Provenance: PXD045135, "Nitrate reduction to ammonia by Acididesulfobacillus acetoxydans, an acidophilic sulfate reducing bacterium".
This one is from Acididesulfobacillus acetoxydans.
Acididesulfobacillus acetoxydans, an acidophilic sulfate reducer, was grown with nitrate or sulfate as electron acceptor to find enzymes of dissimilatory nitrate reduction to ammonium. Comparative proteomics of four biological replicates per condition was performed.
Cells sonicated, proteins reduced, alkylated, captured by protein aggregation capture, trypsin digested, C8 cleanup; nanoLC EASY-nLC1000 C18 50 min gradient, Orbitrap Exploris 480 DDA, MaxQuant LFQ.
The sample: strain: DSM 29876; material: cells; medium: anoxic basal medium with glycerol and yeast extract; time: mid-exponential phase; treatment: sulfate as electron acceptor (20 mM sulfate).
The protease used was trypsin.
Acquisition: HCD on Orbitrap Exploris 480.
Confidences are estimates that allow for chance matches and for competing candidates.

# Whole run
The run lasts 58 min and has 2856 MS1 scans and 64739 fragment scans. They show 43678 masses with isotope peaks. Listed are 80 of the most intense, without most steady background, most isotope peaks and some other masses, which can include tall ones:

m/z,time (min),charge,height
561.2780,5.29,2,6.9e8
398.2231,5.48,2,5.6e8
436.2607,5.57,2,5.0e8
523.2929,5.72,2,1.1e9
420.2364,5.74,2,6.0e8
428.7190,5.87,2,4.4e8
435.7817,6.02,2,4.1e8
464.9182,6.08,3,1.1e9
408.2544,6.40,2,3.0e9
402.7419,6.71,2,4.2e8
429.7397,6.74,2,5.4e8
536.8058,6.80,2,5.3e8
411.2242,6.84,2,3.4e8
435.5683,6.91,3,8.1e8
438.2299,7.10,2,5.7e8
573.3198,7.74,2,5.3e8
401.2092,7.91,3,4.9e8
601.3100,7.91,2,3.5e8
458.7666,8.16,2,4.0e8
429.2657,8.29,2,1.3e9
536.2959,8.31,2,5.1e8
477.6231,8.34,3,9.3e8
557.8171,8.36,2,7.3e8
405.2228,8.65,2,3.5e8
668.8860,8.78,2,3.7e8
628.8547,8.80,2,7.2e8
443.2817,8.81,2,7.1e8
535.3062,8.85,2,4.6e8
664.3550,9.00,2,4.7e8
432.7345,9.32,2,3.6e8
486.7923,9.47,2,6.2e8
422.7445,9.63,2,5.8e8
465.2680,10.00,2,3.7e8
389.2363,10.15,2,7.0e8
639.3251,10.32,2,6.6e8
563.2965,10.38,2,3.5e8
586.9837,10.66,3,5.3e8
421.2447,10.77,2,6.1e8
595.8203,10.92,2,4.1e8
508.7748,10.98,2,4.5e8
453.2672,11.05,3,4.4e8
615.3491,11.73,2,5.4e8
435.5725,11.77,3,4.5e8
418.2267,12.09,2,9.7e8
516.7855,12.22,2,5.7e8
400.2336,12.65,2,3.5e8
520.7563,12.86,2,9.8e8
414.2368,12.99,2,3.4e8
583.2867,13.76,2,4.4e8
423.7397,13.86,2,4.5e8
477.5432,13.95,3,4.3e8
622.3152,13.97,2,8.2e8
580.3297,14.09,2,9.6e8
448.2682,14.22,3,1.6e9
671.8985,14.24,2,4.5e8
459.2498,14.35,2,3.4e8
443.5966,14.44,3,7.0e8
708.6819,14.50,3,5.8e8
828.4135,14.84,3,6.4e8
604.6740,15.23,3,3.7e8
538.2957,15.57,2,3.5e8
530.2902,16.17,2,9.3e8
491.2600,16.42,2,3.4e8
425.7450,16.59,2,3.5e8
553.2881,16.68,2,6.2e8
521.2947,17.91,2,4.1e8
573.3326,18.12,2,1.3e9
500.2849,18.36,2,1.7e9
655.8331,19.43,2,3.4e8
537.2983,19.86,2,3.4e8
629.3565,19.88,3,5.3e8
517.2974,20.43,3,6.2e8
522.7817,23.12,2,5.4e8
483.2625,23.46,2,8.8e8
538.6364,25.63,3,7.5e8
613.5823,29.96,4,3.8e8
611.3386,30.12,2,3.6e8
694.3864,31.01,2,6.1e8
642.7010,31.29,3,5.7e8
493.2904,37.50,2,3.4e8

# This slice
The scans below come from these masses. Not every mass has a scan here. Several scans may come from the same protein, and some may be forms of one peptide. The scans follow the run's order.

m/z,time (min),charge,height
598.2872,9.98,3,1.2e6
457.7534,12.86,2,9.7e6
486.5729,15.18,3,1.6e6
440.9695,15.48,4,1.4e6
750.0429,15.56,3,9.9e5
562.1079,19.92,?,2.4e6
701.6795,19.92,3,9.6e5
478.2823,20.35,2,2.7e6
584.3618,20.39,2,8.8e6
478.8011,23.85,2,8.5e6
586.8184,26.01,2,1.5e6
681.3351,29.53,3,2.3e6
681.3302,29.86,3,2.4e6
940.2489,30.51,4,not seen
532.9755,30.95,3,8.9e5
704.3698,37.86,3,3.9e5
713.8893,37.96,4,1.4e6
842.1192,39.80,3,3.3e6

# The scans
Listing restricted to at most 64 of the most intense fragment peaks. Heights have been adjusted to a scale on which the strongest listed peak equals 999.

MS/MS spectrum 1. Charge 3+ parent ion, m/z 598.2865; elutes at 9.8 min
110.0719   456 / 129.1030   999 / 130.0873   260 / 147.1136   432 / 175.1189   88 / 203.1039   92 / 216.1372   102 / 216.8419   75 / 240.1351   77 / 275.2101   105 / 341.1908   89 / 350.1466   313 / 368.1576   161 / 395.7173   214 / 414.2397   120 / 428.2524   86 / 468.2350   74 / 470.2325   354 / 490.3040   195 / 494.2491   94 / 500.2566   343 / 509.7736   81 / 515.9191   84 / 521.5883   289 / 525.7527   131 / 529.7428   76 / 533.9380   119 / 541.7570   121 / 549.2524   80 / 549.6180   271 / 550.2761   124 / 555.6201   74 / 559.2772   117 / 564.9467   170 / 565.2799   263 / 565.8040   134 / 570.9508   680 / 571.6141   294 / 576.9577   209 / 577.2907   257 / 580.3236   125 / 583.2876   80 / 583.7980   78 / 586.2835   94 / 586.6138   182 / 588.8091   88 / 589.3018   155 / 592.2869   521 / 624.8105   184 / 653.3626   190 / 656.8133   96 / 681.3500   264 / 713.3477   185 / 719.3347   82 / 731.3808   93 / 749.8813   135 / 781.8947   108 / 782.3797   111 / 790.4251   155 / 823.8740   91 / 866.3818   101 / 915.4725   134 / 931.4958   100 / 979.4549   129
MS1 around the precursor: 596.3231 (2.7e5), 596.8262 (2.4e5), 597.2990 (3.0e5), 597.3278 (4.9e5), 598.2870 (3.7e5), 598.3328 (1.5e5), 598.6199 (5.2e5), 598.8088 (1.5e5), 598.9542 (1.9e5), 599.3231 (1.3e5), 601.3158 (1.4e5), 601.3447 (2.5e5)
Potential peptides: {"ETHLM(+15.99)M(+15.99)LDHYSQKK": "99%"}
From: Aldehyde dehydrogenase B (DEACI_0771, A0A8S0WW96)
Fragment annotation: y1-18 at 129.1030; precursor-18^3 at 592.2869; imm(H) at 110.0719; y1 at 147.1136; b3-18 at 350.1466; y12^3 at 521.5883; y11-64^2 at 681.3500; y1-17 at 130.0873; precursor-64^3 isotope at 577.2907; y6^2 at 395.7173; precursor-64^3 at 576.9577; y4 at 490.3040; y5 at 653.3626; y11^2 at 713.3477; y10-64^2 at 624.8105; b3 at 368.1576; y6 at 790.4251; y12-64^2 at 749.8813; y12^2 at 781.8947; y2 at 275.2101; y10^2 at 656.8133; a2 at 203.1039; b13^2 at 823.8740; y8^2 at 509.7736; y9^2 at 583.2876

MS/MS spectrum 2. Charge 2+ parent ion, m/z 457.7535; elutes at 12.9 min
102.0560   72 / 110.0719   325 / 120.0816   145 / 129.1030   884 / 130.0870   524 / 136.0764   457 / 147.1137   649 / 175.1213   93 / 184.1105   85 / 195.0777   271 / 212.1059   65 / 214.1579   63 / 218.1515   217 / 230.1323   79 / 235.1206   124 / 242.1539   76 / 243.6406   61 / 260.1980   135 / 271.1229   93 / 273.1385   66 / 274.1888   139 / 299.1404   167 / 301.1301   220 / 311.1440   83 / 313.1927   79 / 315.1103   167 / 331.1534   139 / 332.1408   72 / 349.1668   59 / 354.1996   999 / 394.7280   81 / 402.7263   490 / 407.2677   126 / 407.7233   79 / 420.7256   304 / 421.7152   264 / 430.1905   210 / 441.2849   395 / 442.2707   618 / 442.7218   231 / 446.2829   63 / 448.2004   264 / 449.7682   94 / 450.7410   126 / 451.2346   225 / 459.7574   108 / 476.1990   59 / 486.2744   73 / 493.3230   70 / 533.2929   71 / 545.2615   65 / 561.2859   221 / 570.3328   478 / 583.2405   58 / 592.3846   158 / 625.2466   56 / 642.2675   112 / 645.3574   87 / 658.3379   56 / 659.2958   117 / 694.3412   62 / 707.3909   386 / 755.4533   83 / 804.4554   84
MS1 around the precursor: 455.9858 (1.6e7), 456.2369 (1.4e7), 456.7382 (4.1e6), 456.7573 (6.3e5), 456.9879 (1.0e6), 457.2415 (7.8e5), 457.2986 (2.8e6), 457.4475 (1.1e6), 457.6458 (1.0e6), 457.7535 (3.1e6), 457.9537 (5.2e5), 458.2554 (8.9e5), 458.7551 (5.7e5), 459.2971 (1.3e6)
Potential peptides: {"KQIPDDAK": "99%"}
From: Peptidase M20 domain-containing protein 2 (DEACI_0856, A0A8S0WLV0)
Fragment annotation: y1-18 at 129.1030; y1 at 147.1137; y1-17 at 130.0870; y4 at 448.2004; y2 at 218.1515; y4-18 at 430.1905; y5^2 at 273.1385; y5 at 545.2615; y6 at 658.3379

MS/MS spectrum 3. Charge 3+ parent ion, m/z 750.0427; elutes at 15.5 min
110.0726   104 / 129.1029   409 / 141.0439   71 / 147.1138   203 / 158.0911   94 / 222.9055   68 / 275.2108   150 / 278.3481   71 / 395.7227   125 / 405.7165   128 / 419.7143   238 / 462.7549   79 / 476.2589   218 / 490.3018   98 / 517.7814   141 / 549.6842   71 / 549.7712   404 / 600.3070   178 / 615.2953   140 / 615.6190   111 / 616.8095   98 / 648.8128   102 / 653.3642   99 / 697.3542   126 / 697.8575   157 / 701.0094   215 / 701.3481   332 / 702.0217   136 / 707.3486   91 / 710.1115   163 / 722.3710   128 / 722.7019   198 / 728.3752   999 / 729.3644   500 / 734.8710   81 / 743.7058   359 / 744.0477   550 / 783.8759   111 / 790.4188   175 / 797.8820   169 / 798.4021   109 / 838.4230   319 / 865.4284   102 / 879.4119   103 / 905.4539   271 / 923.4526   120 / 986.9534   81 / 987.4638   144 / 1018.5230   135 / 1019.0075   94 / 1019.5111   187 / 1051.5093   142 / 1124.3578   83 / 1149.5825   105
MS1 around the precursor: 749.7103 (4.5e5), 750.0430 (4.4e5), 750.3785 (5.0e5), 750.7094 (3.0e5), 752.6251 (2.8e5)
Potential peptides: {"SGIGRETHLM(+15.99)MLDHYSQKK with an M+1 precursor": "98%"}
From: Aldehyde dehydrogenase B (DEACI_0771, A0A8S0WW96)
Fragment annotation: precursor-64^3 at 728.3752; b13^2 at 729.3644; y1-18 at 129.1029; b10^2 at 549.7712; precursor-18^3 at 743.7058; b8 at 838.4230; y7 at 905.4539; b8^2 at 419.7143; b9^2 at 476.2589; y1 at 147.1138; b6 at 600.3070; y6 at 790.4188; b14^2 at 797.8820; y2 at 275.2108; b17^2 isotope at 987.4638; b11^2 at 615.2953; y8 at 1018.5230; y6^2 at 395.7227; y9 at 1149.5825; imm(H) at 110.0726; b15^2 at 879.4119; y10^2 at 648.8128; y5 at 653.3642; y10-64^2 at 616.8095; y4 at 490.3018; b17^2 at 986.9534

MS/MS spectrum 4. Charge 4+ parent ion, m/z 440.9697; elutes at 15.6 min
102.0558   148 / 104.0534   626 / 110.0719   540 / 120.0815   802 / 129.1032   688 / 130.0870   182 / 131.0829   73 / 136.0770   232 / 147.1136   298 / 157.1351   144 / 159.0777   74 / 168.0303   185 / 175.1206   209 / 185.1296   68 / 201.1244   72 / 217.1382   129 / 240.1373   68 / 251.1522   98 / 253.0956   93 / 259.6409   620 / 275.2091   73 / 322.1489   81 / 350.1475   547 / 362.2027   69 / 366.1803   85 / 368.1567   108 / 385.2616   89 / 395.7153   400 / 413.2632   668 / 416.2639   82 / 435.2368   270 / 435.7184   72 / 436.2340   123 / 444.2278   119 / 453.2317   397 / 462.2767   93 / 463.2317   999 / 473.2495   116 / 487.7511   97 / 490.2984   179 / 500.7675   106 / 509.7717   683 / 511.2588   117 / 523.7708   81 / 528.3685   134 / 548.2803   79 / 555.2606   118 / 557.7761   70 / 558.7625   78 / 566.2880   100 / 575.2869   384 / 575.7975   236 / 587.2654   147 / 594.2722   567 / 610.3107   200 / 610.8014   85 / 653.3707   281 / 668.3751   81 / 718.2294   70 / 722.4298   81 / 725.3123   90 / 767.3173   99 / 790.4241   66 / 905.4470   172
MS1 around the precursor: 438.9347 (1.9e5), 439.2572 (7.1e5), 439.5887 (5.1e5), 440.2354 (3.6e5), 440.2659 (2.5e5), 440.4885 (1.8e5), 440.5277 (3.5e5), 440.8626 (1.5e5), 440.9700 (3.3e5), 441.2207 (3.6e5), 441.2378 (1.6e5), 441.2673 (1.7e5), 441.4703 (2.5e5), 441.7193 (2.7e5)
Compared with scan 1, this peptide measures about 31.99 Da lighter. Recurring here: that scan's b3, y1, y2, y4, y5, y6, y6^2 and y8^2.
Potential peptides: {"ETHLMMLDHYSQKK": "99%"}
From: Aldehyde dehydrogenase B (DEACI_0771, A0A8S0WW96)
Fragment annotation: b4-18 at 463.2317; y1-18 at 129.1032; y8^2 at 509.7717; imm(M) at 104.0534; b5-18 at 594.2722; b3-18 at 350.1475; imm(H) at 110.0719; y6^2 at 395.7153; y7^2 at 453.2317; y9^2 at 575.2869; y1 at 147.1136; y5 at 653.3707; imm(Y) at 136.0770; y1-17 at 130.0870; y4 at 490.2984; y7 at 905.4470; a1 at 102.0558; y7-18^2 at 444.2278; b3 at 368.1567; y8-18^2 at 500.7675; y9-18^2 at 566.2880; int(HL) at 251.1522; int(DH) at 253.0956; b6-18 at 725.3123; int(LDH) at 366.1803; y2 at 275.2091; y6 at 790.4241

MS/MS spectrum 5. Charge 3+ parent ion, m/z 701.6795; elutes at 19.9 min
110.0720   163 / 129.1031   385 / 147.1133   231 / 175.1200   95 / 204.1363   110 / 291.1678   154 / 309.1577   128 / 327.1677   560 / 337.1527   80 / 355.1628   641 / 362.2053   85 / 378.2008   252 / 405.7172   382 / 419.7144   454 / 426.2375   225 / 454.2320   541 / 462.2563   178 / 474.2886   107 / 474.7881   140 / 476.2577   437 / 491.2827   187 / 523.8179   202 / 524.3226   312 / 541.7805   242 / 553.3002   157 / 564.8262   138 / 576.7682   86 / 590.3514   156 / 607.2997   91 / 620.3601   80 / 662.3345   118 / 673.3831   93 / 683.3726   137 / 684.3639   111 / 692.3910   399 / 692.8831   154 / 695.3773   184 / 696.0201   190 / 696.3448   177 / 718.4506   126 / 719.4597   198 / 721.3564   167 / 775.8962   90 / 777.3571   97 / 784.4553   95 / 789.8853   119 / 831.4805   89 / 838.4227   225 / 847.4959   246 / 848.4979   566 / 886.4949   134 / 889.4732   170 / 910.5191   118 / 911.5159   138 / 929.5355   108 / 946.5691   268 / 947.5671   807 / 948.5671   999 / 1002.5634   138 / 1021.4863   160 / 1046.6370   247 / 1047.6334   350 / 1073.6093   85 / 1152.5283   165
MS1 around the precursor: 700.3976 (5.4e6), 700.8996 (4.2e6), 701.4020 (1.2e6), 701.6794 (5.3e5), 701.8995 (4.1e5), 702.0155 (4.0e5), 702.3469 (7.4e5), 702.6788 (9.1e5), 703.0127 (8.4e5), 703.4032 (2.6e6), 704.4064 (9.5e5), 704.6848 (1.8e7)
Potential peptides: {"SGIGRETHLMMLDHYSQK": "99%"}
From: Aldehyde dehydrogenase B (DEACI_0771, A0A8S0WW96)
Fragment annotation: b8^2 at 419.7144; b9^2 at 476.2577; y1-18 at 129.1031; b10^2 at 541.7805; y1 at 147.1133; b8 at 838.4227; b13^2 at 721.3564; y9 at 1152.5283; imm(H) at 110.0720; y8 at 1021.4863; b14^2 at 789.8853; y5 at 662.3345; y6 at 777.3571; b11^2 at 607.2997; y9^2 at 576.7682; y3 at 362.2053

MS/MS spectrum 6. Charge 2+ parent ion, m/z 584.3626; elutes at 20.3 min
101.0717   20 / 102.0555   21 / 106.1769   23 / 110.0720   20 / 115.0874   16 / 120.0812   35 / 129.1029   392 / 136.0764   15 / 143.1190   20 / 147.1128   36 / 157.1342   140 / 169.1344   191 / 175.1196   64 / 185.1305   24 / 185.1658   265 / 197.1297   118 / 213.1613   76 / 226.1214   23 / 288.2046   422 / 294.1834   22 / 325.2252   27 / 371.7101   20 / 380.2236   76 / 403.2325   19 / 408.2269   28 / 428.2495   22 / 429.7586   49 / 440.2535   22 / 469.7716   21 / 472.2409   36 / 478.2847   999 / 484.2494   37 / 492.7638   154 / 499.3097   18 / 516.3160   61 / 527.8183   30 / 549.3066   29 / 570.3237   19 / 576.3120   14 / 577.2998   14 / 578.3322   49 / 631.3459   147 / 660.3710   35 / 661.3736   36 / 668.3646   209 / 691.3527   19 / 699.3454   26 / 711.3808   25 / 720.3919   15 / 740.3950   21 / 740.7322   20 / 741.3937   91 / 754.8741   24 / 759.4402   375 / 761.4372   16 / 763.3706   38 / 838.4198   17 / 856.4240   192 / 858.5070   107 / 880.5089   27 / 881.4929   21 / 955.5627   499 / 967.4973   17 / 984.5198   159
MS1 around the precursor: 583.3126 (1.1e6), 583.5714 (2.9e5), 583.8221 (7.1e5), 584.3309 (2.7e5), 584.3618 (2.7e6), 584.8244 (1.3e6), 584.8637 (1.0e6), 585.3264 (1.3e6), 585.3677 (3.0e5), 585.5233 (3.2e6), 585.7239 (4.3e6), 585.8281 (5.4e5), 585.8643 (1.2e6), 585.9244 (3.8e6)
Potential peptides: {"LVPVKDLDLR": "99%"}
From: 2-hydroxyhexa-2,4-dienoate hydratase (DEACI_1573, A0A8S0X4M9)
Fragment annotation: y8^2 at 478.2847; y8 at 955.5627; y2 at 288.2046; y6 at 759.4402; a2 at 185.1658; int(PVKDLD) at 668.3646; int(VP-28) at 169.1344; y5 at 631.3459; int(VP) at 197.1297; y7 at 858.5070; b2 at 213.1613; y6^2 at 380.2236; y1 at 175.1196; y4 at 516.3160; y7^2 at 429.7586; int(KDLD) at 472.2409; y9^2 at 527.8183; int(PVK) at 325.2252; int(PVKD) at 440.2535; y8-17^2 at 469.7716; y6-17^2 at 371.7101; y3 at 403.2325

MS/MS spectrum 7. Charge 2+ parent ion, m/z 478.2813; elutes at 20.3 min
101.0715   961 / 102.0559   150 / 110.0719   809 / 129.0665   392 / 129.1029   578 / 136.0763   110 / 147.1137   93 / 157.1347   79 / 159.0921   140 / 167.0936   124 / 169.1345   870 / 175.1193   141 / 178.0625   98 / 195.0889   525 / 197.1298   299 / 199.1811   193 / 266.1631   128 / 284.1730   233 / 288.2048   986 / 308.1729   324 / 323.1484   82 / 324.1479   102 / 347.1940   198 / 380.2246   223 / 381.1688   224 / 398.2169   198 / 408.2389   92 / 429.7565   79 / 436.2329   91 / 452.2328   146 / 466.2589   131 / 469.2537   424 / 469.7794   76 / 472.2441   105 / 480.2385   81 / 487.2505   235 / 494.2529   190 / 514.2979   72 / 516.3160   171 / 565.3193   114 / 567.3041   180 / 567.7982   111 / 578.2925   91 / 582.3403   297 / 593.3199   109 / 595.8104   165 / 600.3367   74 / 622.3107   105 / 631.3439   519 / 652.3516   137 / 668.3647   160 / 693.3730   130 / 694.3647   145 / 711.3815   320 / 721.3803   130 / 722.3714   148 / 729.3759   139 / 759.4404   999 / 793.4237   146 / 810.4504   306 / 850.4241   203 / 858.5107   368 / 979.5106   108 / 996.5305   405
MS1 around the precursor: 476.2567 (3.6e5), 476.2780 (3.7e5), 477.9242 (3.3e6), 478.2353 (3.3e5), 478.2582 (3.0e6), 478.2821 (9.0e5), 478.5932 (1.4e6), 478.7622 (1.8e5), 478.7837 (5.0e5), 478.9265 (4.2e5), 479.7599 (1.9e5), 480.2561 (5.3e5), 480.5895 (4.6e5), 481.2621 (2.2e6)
Relative to scan 6, this peptide measures about 212.16 Da lighter. Recurring here: scan 6's y1, y2, y4, y5, y6, y6^2, y7 and y7^2.
Potential peptides: {"PVKDLDLR": "90%"}
From: 2-hydroxyhexa-2,4-dienoate hydratase (DEACI_1573, A0A8S0X4M9)
Fragment annotation: y6 at 759.4404; y2 at 288.2048; a2 at 169.1345; y5 at 631.3439; y7 at 858.5107; b2 at 197.1298; y6^2 at 380.2246; y4 at 516.3160; b6 at 668.3647; y1 at 175.1193; int(KDLD) at 472.2441; y7^2 at 429.7565

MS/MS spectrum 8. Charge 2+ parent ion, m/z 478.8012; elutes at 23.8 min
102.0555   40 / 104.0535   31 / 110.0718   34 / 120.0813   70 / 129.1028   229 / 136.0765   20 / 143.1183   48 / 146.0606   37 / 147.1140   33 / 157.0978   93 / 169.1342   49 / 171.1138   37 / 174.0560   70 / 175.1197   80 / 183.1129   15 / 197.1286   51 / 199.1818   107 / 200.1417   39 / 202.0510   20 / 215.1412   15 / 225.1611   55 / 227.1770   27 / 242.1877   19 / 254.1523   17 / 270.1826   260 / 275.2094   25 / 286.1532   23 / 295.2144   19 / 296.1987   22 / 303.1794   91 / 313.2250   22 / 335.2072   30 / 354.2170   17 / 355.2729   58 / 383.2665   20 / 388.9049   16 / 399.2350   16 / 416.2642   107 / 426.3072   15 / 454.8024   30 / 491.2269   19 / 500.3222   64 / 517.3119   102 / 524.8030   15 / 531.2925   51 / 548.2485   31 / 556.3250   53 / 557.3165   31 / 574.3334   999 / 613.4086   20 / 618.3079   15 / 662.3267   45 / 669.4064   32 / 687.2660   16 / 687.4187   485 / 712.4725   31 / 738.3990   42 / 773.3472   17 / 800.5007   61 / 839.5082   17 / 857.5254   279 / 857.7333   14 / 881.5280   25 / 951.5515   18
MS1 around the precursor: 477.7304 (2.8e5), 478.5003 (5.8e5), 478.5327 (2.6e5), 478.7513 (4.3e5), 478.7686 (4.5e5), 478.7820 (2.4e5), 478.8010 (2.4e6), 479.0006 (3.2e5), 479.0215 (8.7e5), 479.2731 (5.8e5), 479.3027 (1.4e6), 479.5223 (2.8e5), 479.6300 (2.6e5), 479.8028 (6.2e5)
Potential peptides: {"VGLIGTLGAR": "99%"}
From: UDP-N-acetylmuramoyl-L-alanyl-D-glutamate--2,6-diaminopimelate ligase (murE, A0A8S0VYC2)
Fragment annotation: y6 at 574.3334; y7 at 687.4187; y9 at 857.5254; b3 at 270.1826; a2 at 129.1028; int(LI-28) at 199.1818; y4 at 416.2642; y5 at 517.3119; b2 at 157.0978; y3 at 303.1794; y1 at 175.1197; y8 at 800.5007; a4 at 355.2729; y6-18 at 556.3250; int(TL-18) at 197.1286; int(GL-28) at 143.1183; int(GL) at 171.1138; y7-18 at 669.4064; y7-18^2 at 335.2072; int(LI) at 227.1770; y3-17 at 286.1532; b4 at 383.2665; a3 at 242.1877; y9-18 at 839.5082; y4-17 at 399.2350; int(TL) at 215.1412

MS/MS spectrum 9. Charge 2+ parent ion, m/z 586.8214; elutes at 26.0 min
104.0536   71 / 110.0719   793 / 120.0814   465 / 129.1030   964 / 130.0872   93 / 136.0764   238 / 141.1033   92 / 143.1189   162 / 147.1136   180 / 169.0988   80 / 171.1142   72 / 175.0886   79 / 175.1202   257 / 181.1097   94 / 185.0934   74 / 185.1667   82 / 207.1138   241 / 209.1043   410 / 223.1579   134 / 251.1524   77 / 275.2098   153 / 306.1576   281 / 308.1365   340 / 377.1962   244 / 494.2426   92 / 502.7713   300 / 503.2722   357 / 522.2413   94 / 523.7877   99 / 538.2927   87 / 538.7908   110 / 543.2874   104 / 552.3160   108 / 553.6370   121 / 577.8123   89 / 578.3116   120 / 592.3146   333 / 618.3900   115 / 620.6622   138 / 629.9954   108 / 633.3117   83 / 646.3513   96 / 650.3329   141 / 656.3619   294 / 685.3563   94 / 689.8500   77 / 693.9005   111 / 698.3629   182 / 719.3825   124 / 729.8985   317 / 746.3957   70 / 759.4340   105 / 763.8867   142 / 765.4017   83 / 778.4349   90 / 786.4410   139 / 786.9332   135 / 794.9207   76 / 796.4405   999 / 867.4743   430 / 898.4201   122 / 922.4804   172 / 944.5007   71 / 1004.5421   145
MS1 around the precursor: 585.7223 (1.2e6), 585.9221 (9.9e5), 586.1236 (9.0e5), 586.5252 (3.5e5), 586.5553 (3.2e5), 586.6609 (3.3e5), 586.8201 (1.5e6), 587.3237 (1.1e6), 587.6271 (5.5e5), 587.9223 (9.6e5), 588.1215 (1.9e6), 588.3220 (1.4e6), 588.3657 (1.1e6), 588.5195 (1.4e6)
Potential peptides: {"PAHAPFGGYKK": "99%"}
From: Aldehyde dehydrogenase B (DEACI_0771, A0A8S0WW96)
Fragment annotation: y7 at 796.4405; y1-18 at 129.1030; imm(H) at 110.0719; imm(F) at 120.0814; y8 at 867.4743; int(AH) at 209.1043; y9^2 isotope at 503.2722; y9^2 at 502.7713; b3 at 306.1576; b4 at 377.1962; imm(Y) at 136.0764; y1 at 147.1136; y2 at 275.2098; y9 at 1004.5421; int(PFGGYK) at 650.3329; b9 at 898.4201; precursor-17^2 at 578.3116; y10^2 isotope at 538.7908; y5 at 552.3160; int(AH-28) at 181.1097; int(PFGGY) at 522.2413; y1-17 at 130.0872; a2 at 141.1033; precursor-18^2 at 577.8123; y10^2 at 538.2927; b2 at 169.0988

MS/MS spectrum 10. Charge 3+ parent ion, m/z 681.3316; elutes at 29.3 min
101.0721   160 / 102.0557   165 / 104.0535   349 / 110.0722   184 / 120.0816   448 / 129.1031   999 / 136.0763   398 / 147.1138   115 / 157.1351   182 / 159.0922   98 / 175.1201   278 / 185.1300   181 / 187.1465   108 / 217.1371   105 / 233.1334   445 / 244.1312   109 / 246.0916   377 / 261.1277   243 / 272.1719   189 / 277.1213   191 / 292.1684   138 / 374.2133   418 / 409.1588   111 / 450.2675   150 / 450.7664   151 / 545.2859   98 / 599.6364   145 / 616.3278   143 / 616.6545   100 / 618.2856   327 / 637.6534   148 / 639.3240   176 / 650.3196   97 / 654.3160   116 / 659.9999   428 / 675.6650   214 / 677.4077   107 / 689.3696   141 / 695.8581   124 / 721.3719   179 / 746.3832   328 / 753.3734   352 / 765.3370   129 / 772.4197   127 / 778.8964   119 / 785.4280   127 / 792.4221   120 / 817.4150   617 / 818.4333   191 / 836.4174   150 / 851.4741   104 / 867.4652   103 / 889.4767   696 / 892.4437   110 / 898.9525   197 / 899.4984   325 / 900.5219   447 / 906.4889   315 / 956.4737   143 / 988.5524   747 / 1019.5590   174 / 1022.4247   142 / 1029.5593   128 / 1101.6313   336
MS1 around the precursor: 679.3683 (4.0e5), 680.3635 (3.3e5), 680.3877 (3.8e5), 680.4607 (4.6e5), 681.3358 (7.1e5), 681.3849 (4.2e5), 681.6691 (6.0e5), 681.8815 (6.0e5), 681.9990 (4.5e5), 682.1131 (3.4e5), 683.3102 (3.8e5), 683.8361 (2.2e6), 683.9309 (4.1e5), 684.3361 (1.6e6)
Potential peptides: {"MNYKDIAEM(+15.99)LAKAENER": "99%"}
From: 2-hydroxyhexa-2,4-dienoate hydratase (DEACI_1573, A0A8S0X4M9)
Fragment annotation: y7 at 817.4150; precursor-64^3 at 659.9999; imm(Y) at 136.0763; b2 at 246.0916; y13^2 at 753.3734; imm(M) at 104.0535; y6 at 746.3832; y5 at 618.2856; y1 at 175.1201; precursor-17^3 at 675.6650; y15^2 at 898.9525; y13-64^2 at 721.3719; y11^2 at 639.3240; imm(E) at 102.0557; y16^3 at 637.6534; y15^3 at 599.6364; y12^2 at 695.8581; b3 at 409.1588; y14^3 at 545.2859

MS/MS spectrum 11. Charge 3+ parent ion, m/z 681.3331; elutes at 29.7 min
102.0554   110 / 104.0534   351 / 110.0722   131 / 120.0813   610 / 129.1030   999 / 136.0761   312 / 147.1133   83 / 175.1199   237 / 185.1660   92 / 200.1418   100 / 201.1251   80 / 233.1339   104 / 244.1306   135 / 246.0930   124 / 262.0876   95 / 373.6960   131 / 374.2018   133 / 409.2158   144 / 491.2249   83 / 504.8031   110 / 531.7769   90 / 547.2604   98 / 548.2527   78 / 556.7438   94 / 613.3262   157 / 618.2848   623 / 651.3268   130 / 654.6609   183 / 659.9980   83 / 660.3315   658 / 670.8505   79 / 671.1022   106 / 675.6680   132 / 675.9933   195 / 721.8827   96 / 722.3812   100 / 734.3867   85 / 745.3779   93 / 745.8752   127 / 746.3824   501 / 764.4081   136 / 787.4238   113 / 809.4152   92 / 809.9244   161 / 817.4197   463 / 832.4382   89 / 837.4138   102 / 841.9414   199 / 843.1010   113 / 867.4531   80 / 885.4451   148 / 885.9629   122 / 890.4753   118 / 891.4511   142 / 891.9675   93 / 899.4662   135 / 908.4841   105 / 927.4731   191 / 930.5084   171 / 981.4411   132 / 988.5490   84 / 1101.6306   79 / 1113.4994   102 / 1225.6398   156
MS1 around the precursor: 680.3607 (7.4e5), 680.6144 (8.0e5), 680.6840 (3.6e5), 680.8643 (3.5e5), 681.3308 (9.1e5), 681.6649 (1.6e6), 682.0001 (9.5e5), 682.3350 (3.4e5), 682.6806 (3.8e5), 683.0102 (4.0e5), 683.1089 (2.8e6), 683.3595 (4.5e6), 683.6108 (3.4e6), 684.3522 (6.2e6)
Same precursor as scan 10 and at about the same time. A modification may sit on another residue here, which would move the fragments between the two sites. Recurring here: scan 10's y1, y5, y6 and y7.
Potential peptides: {"M(+15.99)NYKDIAEMLAKAENER": "99%"}
From: 2-hydroxyhexa-2,4-dienoate hydratase (DEACI_1573, A0A8S0X4M9)
Fragment annotation: y5 at 618.2848; y6 at 746.3824; y7 at 817.4197; imm(M) at 104.0534; imm(Y) at 136.0761; y1 at 175.1199; y8 at 930.5084; y7^2 at 409.2158; b8 at 981.4411; y6^2 at 373.6960; y13^2 isotope at 745.8752; imm(E) at 102.0554; b2 at 262.0876; b9^2 at 556.7438; y13^2 at 745.3779; y14^2 at 809.4152; precursor-64^3 at 659.9980; b8^2 at 491.2249

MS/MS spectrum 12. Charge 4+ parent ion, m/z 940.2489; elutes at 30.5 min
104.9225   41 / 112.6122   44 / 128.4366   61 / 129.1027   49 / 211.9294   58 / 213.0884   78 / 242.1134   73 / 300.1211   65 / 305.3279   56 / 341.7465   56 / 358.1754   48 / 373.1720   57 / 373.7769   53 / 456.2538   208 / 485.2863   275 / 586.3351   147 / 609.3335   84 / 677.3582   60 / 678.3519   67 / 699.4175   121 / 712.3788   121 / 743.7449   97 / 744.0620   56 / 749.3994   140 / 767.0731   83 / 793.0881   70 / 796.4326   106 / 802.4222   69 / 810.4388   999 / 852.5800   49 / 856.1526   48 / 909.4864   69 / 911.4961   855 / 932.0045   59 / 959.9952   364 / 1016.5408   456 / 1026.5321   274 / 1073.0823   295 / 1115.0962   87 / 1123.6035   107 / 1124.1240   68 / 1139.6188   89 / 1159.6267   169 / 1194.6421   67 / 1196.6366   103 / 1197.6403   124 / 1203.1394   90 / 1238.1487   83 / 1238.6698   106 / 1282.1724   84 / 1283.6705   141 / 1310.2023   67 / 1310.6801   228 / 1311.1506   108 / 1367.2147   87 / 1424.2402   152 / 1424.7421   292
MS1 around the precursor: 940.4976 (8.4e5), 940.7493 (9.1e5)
Potential peptides: {"AAEVRRENGLAANAPVPSDLITASASGLDPDITPAAAR": "90%"}
From: Potassium-transporting ATPase KdpC subunit (kdpC, A0A8S0VXW0)
Fragment annotation: b16^2 at 810.4388; y9 at 911.4961; b20^2 at 1016.5408; b19^2 at 959.9952; b21^2 at 1073.0823; b29^2 isotope at 1424.7421; y5 at 485.2863; y10 at 1026.5321; y9^2 at 456.2538; b29^2 at 1424.2402; y6 at 586.3351; y13 at 1283.6705; b22^3 at 749.3994; y12 isotope at 1197.6403; b14^2 at 712.3788; y7 at 699.4175; b22^2 at 1123.6035; b12 at 1238.6698; y8-18 at 796.4326; y12 at 1196.6366; y11 at 1139.6188; b22-17^2 at 1115.0962; b25^2 at 1238.1487; int(DP) at 213.0884; b27^2 at 1310.2023; y25-18^2 at 1194.6421; int(PSD) at 300.1211; int(SGLD) at 373.1720

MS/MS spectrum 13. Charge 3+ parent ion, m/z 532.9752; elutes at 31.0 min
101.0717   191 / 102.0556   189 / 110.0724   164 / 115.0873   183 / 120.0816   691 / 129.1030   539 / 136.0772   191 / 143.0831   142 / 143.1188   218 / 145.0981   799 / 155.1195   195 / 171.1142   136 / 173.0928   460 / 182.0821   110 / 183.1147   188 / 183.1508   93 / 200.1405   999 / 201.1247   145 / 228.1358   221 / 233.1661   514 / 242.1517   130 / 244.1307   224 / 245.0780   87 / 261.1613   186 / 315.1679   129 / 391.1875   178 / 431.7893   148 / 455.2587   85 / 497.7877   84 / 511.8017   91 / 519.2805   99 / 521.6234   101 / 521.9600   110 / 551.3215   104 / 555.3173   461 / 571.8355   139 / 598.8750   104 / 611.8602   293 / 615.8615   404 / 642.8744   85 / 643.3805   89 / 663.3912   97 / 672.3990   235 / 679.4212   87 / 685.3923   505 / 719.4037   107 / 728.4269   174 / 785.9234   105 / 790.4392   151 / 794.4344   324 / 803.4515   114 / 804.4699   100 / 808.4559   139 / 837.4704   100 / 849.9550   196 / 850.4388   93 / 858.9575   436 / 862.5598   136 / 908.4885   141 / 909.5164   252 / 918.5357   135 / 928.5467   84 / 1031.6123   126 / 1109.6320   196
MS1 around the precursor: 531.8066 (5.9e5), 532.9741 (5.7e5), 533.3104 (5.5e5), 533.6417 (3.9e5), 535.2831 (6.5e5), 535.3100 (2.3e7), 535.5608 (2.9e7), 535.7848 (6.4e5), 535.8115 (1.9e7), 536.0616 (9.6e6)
Potential peptides: {"NIFISLTEKKAGLY": "99%"}
From: Aldehyde dehydrogenase B (DEACI_0771, A0A8S0WW96)
Fragment annotation: a2 at 200.1405; imm(F) at 120.0816; y12^2 at 685.3923; y10^2 at 555.3173; y11^2 at 611.8602; y8 at 909.5164; b2 at 228.1358; y10 at 1109.6320; imm(Y) at 136.0772; imm(E) at 102.0556; y7 at 808.4559; int(AGL) at 242.1517; y1 at 182.0821; y5 at 551.3215; y9^2 at 511.8017; b12-18^2 isotope at 643.3805; y6 at 679.4212; y8^2 at 455.2587; b12-18^2 at 642.8744
Likely also present: TAAAVEDELAQLKASLKKDE/4 at m/z 533.29, with b2 at 173.0928; b3 at 244.1307; b4 at 315.1679; y3 at 391.1875; y4 at 519.2805; y7 at 790.4392; y8 at 918.5357; y9 at 1031.6123

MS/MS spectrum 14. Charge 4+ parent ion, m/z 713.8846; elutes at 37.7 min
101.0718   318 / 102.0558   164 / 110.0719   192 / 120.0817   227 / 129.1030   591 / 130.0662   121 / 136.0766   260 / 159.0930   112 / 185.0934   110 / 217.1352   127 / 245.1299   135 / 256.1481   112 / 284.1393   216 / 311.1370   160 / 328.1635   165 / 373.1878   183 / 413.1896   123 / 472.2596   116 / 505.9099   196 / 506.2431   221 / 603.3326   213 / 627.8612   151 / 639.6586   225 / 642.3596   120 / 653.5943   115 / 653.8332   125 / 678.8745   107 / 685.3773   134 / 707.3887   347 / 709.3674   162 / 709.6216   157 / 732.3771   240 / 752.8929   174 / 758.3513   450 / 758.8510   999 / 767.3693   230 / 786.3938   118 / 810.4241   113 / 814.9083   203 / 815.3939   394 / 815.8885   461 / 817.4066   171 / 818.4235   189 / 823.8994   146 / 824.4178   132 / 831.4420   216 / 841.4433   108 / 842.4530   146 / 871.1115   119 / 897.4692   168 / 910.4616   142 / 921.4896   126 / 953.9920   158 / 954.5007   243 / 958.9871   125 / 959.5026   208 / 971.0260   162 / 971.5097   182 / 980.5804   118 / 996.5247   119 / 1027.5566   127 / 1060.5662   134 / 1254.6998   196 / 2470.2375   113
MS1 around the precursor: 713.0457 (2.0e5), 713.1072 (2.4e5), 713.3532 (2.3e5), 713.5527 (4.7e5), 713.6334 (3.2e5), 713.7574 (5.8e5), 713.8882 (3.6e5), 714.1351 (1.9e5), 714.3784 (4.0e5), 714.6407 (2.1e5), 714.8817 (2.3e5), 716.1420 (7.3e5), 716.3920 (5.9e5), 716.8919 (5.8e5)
Potential peptides: {"QAQPFQVIVDYAHTPDGLANVLKTAR": "60%"}
From: UDP-N-acetylmuramoyl-L-alanyl-D-glutamate--2,6-diaminopimelate ligase (murE, A0A8S0VYC2), if the peptide is right
Fragment annotation: a1 at 101.0718; imm(Y) at 136.0766; imm(F) at 120.0817; y12 at 1254.6998; imm(H) at 110.0719; int(QPF) at 373.1878; b3 at 328.1635; precursor-18^4 at 709.3674; y18^2 at 971.0260; b3-17 at 311.1370; precursor-17^4 at 709.6216; y12^2 at 627.8612; y23^3 at 842.4530; y19^3 at 685.3773; y19^2 at 1027.5566; y17^2 at 921.4896; int(PFQV) at 472.2596

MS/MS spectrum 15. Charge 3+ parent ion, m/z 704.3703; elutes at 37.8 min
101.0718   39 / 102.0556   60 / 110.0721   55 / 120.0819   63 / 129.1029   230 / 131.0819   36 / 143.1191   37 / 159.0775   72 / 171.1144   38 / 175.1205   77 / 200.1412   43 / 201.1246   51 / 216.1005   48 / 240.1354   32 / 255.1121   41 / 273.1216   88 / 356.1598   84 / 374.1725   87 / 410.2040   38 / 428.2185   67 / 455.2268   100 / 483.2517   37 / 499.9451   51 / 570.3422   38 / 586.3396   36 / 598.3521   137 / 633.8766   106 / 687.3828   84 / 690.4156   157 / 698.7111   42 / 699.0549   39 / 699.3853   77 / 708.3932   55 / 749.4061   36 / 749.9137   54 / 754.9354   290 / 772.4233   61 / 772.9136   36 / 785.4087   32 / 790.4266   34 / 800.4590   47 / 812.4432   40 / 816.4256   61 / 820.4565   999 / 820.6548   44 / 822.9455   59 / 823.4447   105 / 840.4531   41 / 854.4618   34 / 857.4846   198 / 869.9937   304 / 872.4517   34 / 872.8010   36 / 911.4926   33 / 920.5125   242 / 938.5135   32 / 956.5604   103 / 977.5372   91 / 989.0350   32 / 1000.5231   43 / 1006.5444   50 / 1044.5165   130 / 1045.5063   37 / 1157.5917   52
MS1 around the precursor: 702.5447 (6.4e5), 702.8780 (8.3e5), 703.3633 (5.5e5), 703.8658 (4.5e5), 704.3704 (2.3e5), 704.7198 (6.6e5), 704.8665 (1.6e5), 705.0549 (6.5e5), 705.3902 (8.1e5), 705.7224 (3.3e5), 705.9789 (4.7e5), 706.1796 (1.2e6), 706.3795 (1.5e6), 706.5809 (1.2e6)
Potential peptides: not identified

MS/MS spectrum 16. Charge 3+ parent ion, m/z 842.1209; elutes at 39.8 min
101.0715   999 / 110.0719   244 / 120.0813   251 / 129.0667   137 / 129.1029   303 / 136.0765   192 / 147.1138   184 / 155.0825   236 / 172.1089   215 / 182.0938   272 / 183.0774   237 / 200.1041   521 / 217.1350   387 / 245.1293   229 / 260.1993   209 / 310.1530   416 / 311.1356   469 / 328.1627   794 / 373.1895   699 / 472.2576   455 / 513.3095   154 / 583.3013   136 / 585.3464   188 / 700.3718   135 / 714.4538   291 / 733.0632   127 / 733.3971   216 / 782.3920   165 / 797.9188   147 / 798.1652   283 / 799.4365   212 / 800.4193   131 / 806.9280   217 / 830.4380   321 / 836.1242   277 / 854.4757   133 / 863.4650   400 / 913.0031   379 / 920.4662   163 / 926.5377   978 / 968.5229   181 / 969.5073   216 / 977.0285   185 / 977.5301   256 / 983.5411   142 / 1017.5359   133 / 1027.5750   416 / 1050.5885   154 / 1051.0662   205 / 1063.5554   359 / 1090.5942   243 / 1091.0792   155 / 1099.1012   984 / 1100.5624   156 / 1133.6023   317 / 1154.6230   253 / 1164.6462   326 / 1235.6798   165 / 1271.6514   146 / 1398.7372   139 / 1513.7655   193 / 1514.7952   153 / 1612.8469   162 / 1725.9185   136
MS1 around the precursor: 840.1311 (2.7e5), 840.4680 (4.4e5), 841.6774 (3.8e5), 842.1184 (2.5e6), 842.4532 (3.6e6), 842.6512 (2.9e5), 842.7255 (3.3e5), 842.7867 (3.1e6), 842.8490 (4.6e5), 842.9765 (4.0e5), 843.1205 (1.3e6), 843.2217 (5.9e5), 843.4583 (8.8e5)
Potential peptides: {"QAQPFQVIVDYAHTPDGLANVLK": "99%"}
From: UDP-N-acetylmuramoyl-L-alanyl-D-glutamate--2,6-diaminopimelate ligase (murE, A0A8S0VYC2)
Fragment annotation: a1 at 101.0715; y20^2 at 1099.1012; y9 at 926.5377; b3 at 328.1627; int(QPF) at 373.1895; b2 at 200.1041; b3-17 at 311.1356; int(PFQV) at 472.2576; y10 at 1027.5750; b3-18 at 310.1530; y16^2 at 863.4650; int(PF-28) at 217.1350; y17^2 at 913.0031; y11 at 1164.6462; y1-18 at 129.1029; y7 at 714.4538; precursor-18^3 at 836.1242; b2-18 at 182.0938; y18^2 isotope at 977.5301; y21-17^2 at 1154.6230; imm(F) at 120.0813; imm(H) at 110.0719; y20-17^2 at 1090.5942; b2-17 at 183.0774; int(PF) at 245.1293; y15^2 at 806.9280; y20^3 isotope at 733.3971; a2 at 172.1089; y2 at 260.1993; y14 at 1513.7655; imm(Y) at 136.0765; int(PFQVI) at 585.3464; y18^2 at 977.0285; y1 at 147.1138; y18-17^2 at 968.5229; b7-17 at 782.3920; y12 at 1235.6798; y15 at 1612.8469; y15-18^2 at 797.9188; b11-18 at 1271.6514; y13 at 1398.7372; y16 at 1725.9185; y16-18^2 at 854.4757; y20^3 at 733.0632

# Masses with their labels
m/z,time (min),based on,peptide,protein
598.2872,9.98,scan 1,ETHLM(+15.99)M(+15.99)LDHYSQKK,Aldehyde dehydrogenase B (A0A8S0WW96)
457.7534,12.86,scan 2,KQIPDDAK,Peptidase M20 domain-containing protein 2 (A0A8S0WLV0)
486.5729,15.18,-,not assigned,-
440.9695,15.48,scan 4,ETHLMMLDHYSQKK,Aldehyde dehydrogenase B (A0A8S0WW96)
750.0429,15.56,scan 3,SGIGRETHLM(+15.99)MLDHYSQKK with an M+1 precursor,Aldehyde dehydrogenase B (A0A8S0WW96)
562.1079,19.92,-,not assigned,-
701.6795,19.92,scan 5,SGIGRETHLMMLDHYSQK,Aldehyde dehydrogenase B (A0A8S0WW96)
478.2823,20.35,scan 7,PVKDLDLR,"2-hydroxyhexa-2,4-dienoate hydratase (A0A8S0X4M9)"
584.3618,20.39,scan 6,LVPVKDLDLR,"2-hydroxyhexa-2,4-dienoate hydratase (A0A8S0X4M9)"
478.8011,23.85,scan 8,VGLIGTLGAR,murE
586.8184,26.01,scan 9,PAHAPFGGYKK,Aldehyde dehydrogenase B (A0A8S0WW96)
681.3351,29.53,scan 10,MNYKDIAEM(+15.99)LAKAENER,"2-hydroxyhexa-2,4-dienoate hydratase (A0A8S0X4M9)"
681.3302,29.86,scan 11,M(+15.99)NYKDIAEMLAKAENER,"2-hydroxyhexa-2,4-dienoate hydratase (A0A8S0X4M9)"
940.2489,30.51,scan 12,AAEVRRENGLAANAPVPSDLITASASGLDPDITPAAAR,kdpC
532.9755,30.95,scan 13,NIFISLTEKKAGLY,Aldehyde dehydrogenase B (A0A8S0WW96)
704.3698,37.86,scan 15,not assigned,-
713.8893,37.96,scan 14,QAQPFQVIVDYAHTPDGLANVLKTAR (uncertain),"murE, if the peptide is right"
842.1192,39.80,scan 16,QAQPFQVIVDYAHTPDGLANVLK,murE

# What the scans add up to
- Scans 1, 3, 4, 5, 9 and 13: 5 peptides of Aldehyde dehydrogenase B (DEACI_0771, A0A8S0WW96). These scans cover residues 448-491 of its 491 residues.
- Scans 6, 7, 10 and 11: 3 peptides of 2-hydroxyhexa-2,4-dienoate hydratase (DEACI_1573, A0A8S0X4M9). These scans cover residues 1-17 and 167-176 of its 257 residues.
- Scans 8 and 16: 2 peptides of UDP-N-acetylmuramoyl-L-alanyl-D-glutamate--2,6-diaminopimelate ligase (murE, A0A8S0VYC2). These scans cover residues 140-149 and 348-370 of its 502 residues. Scan 14 may belong here too.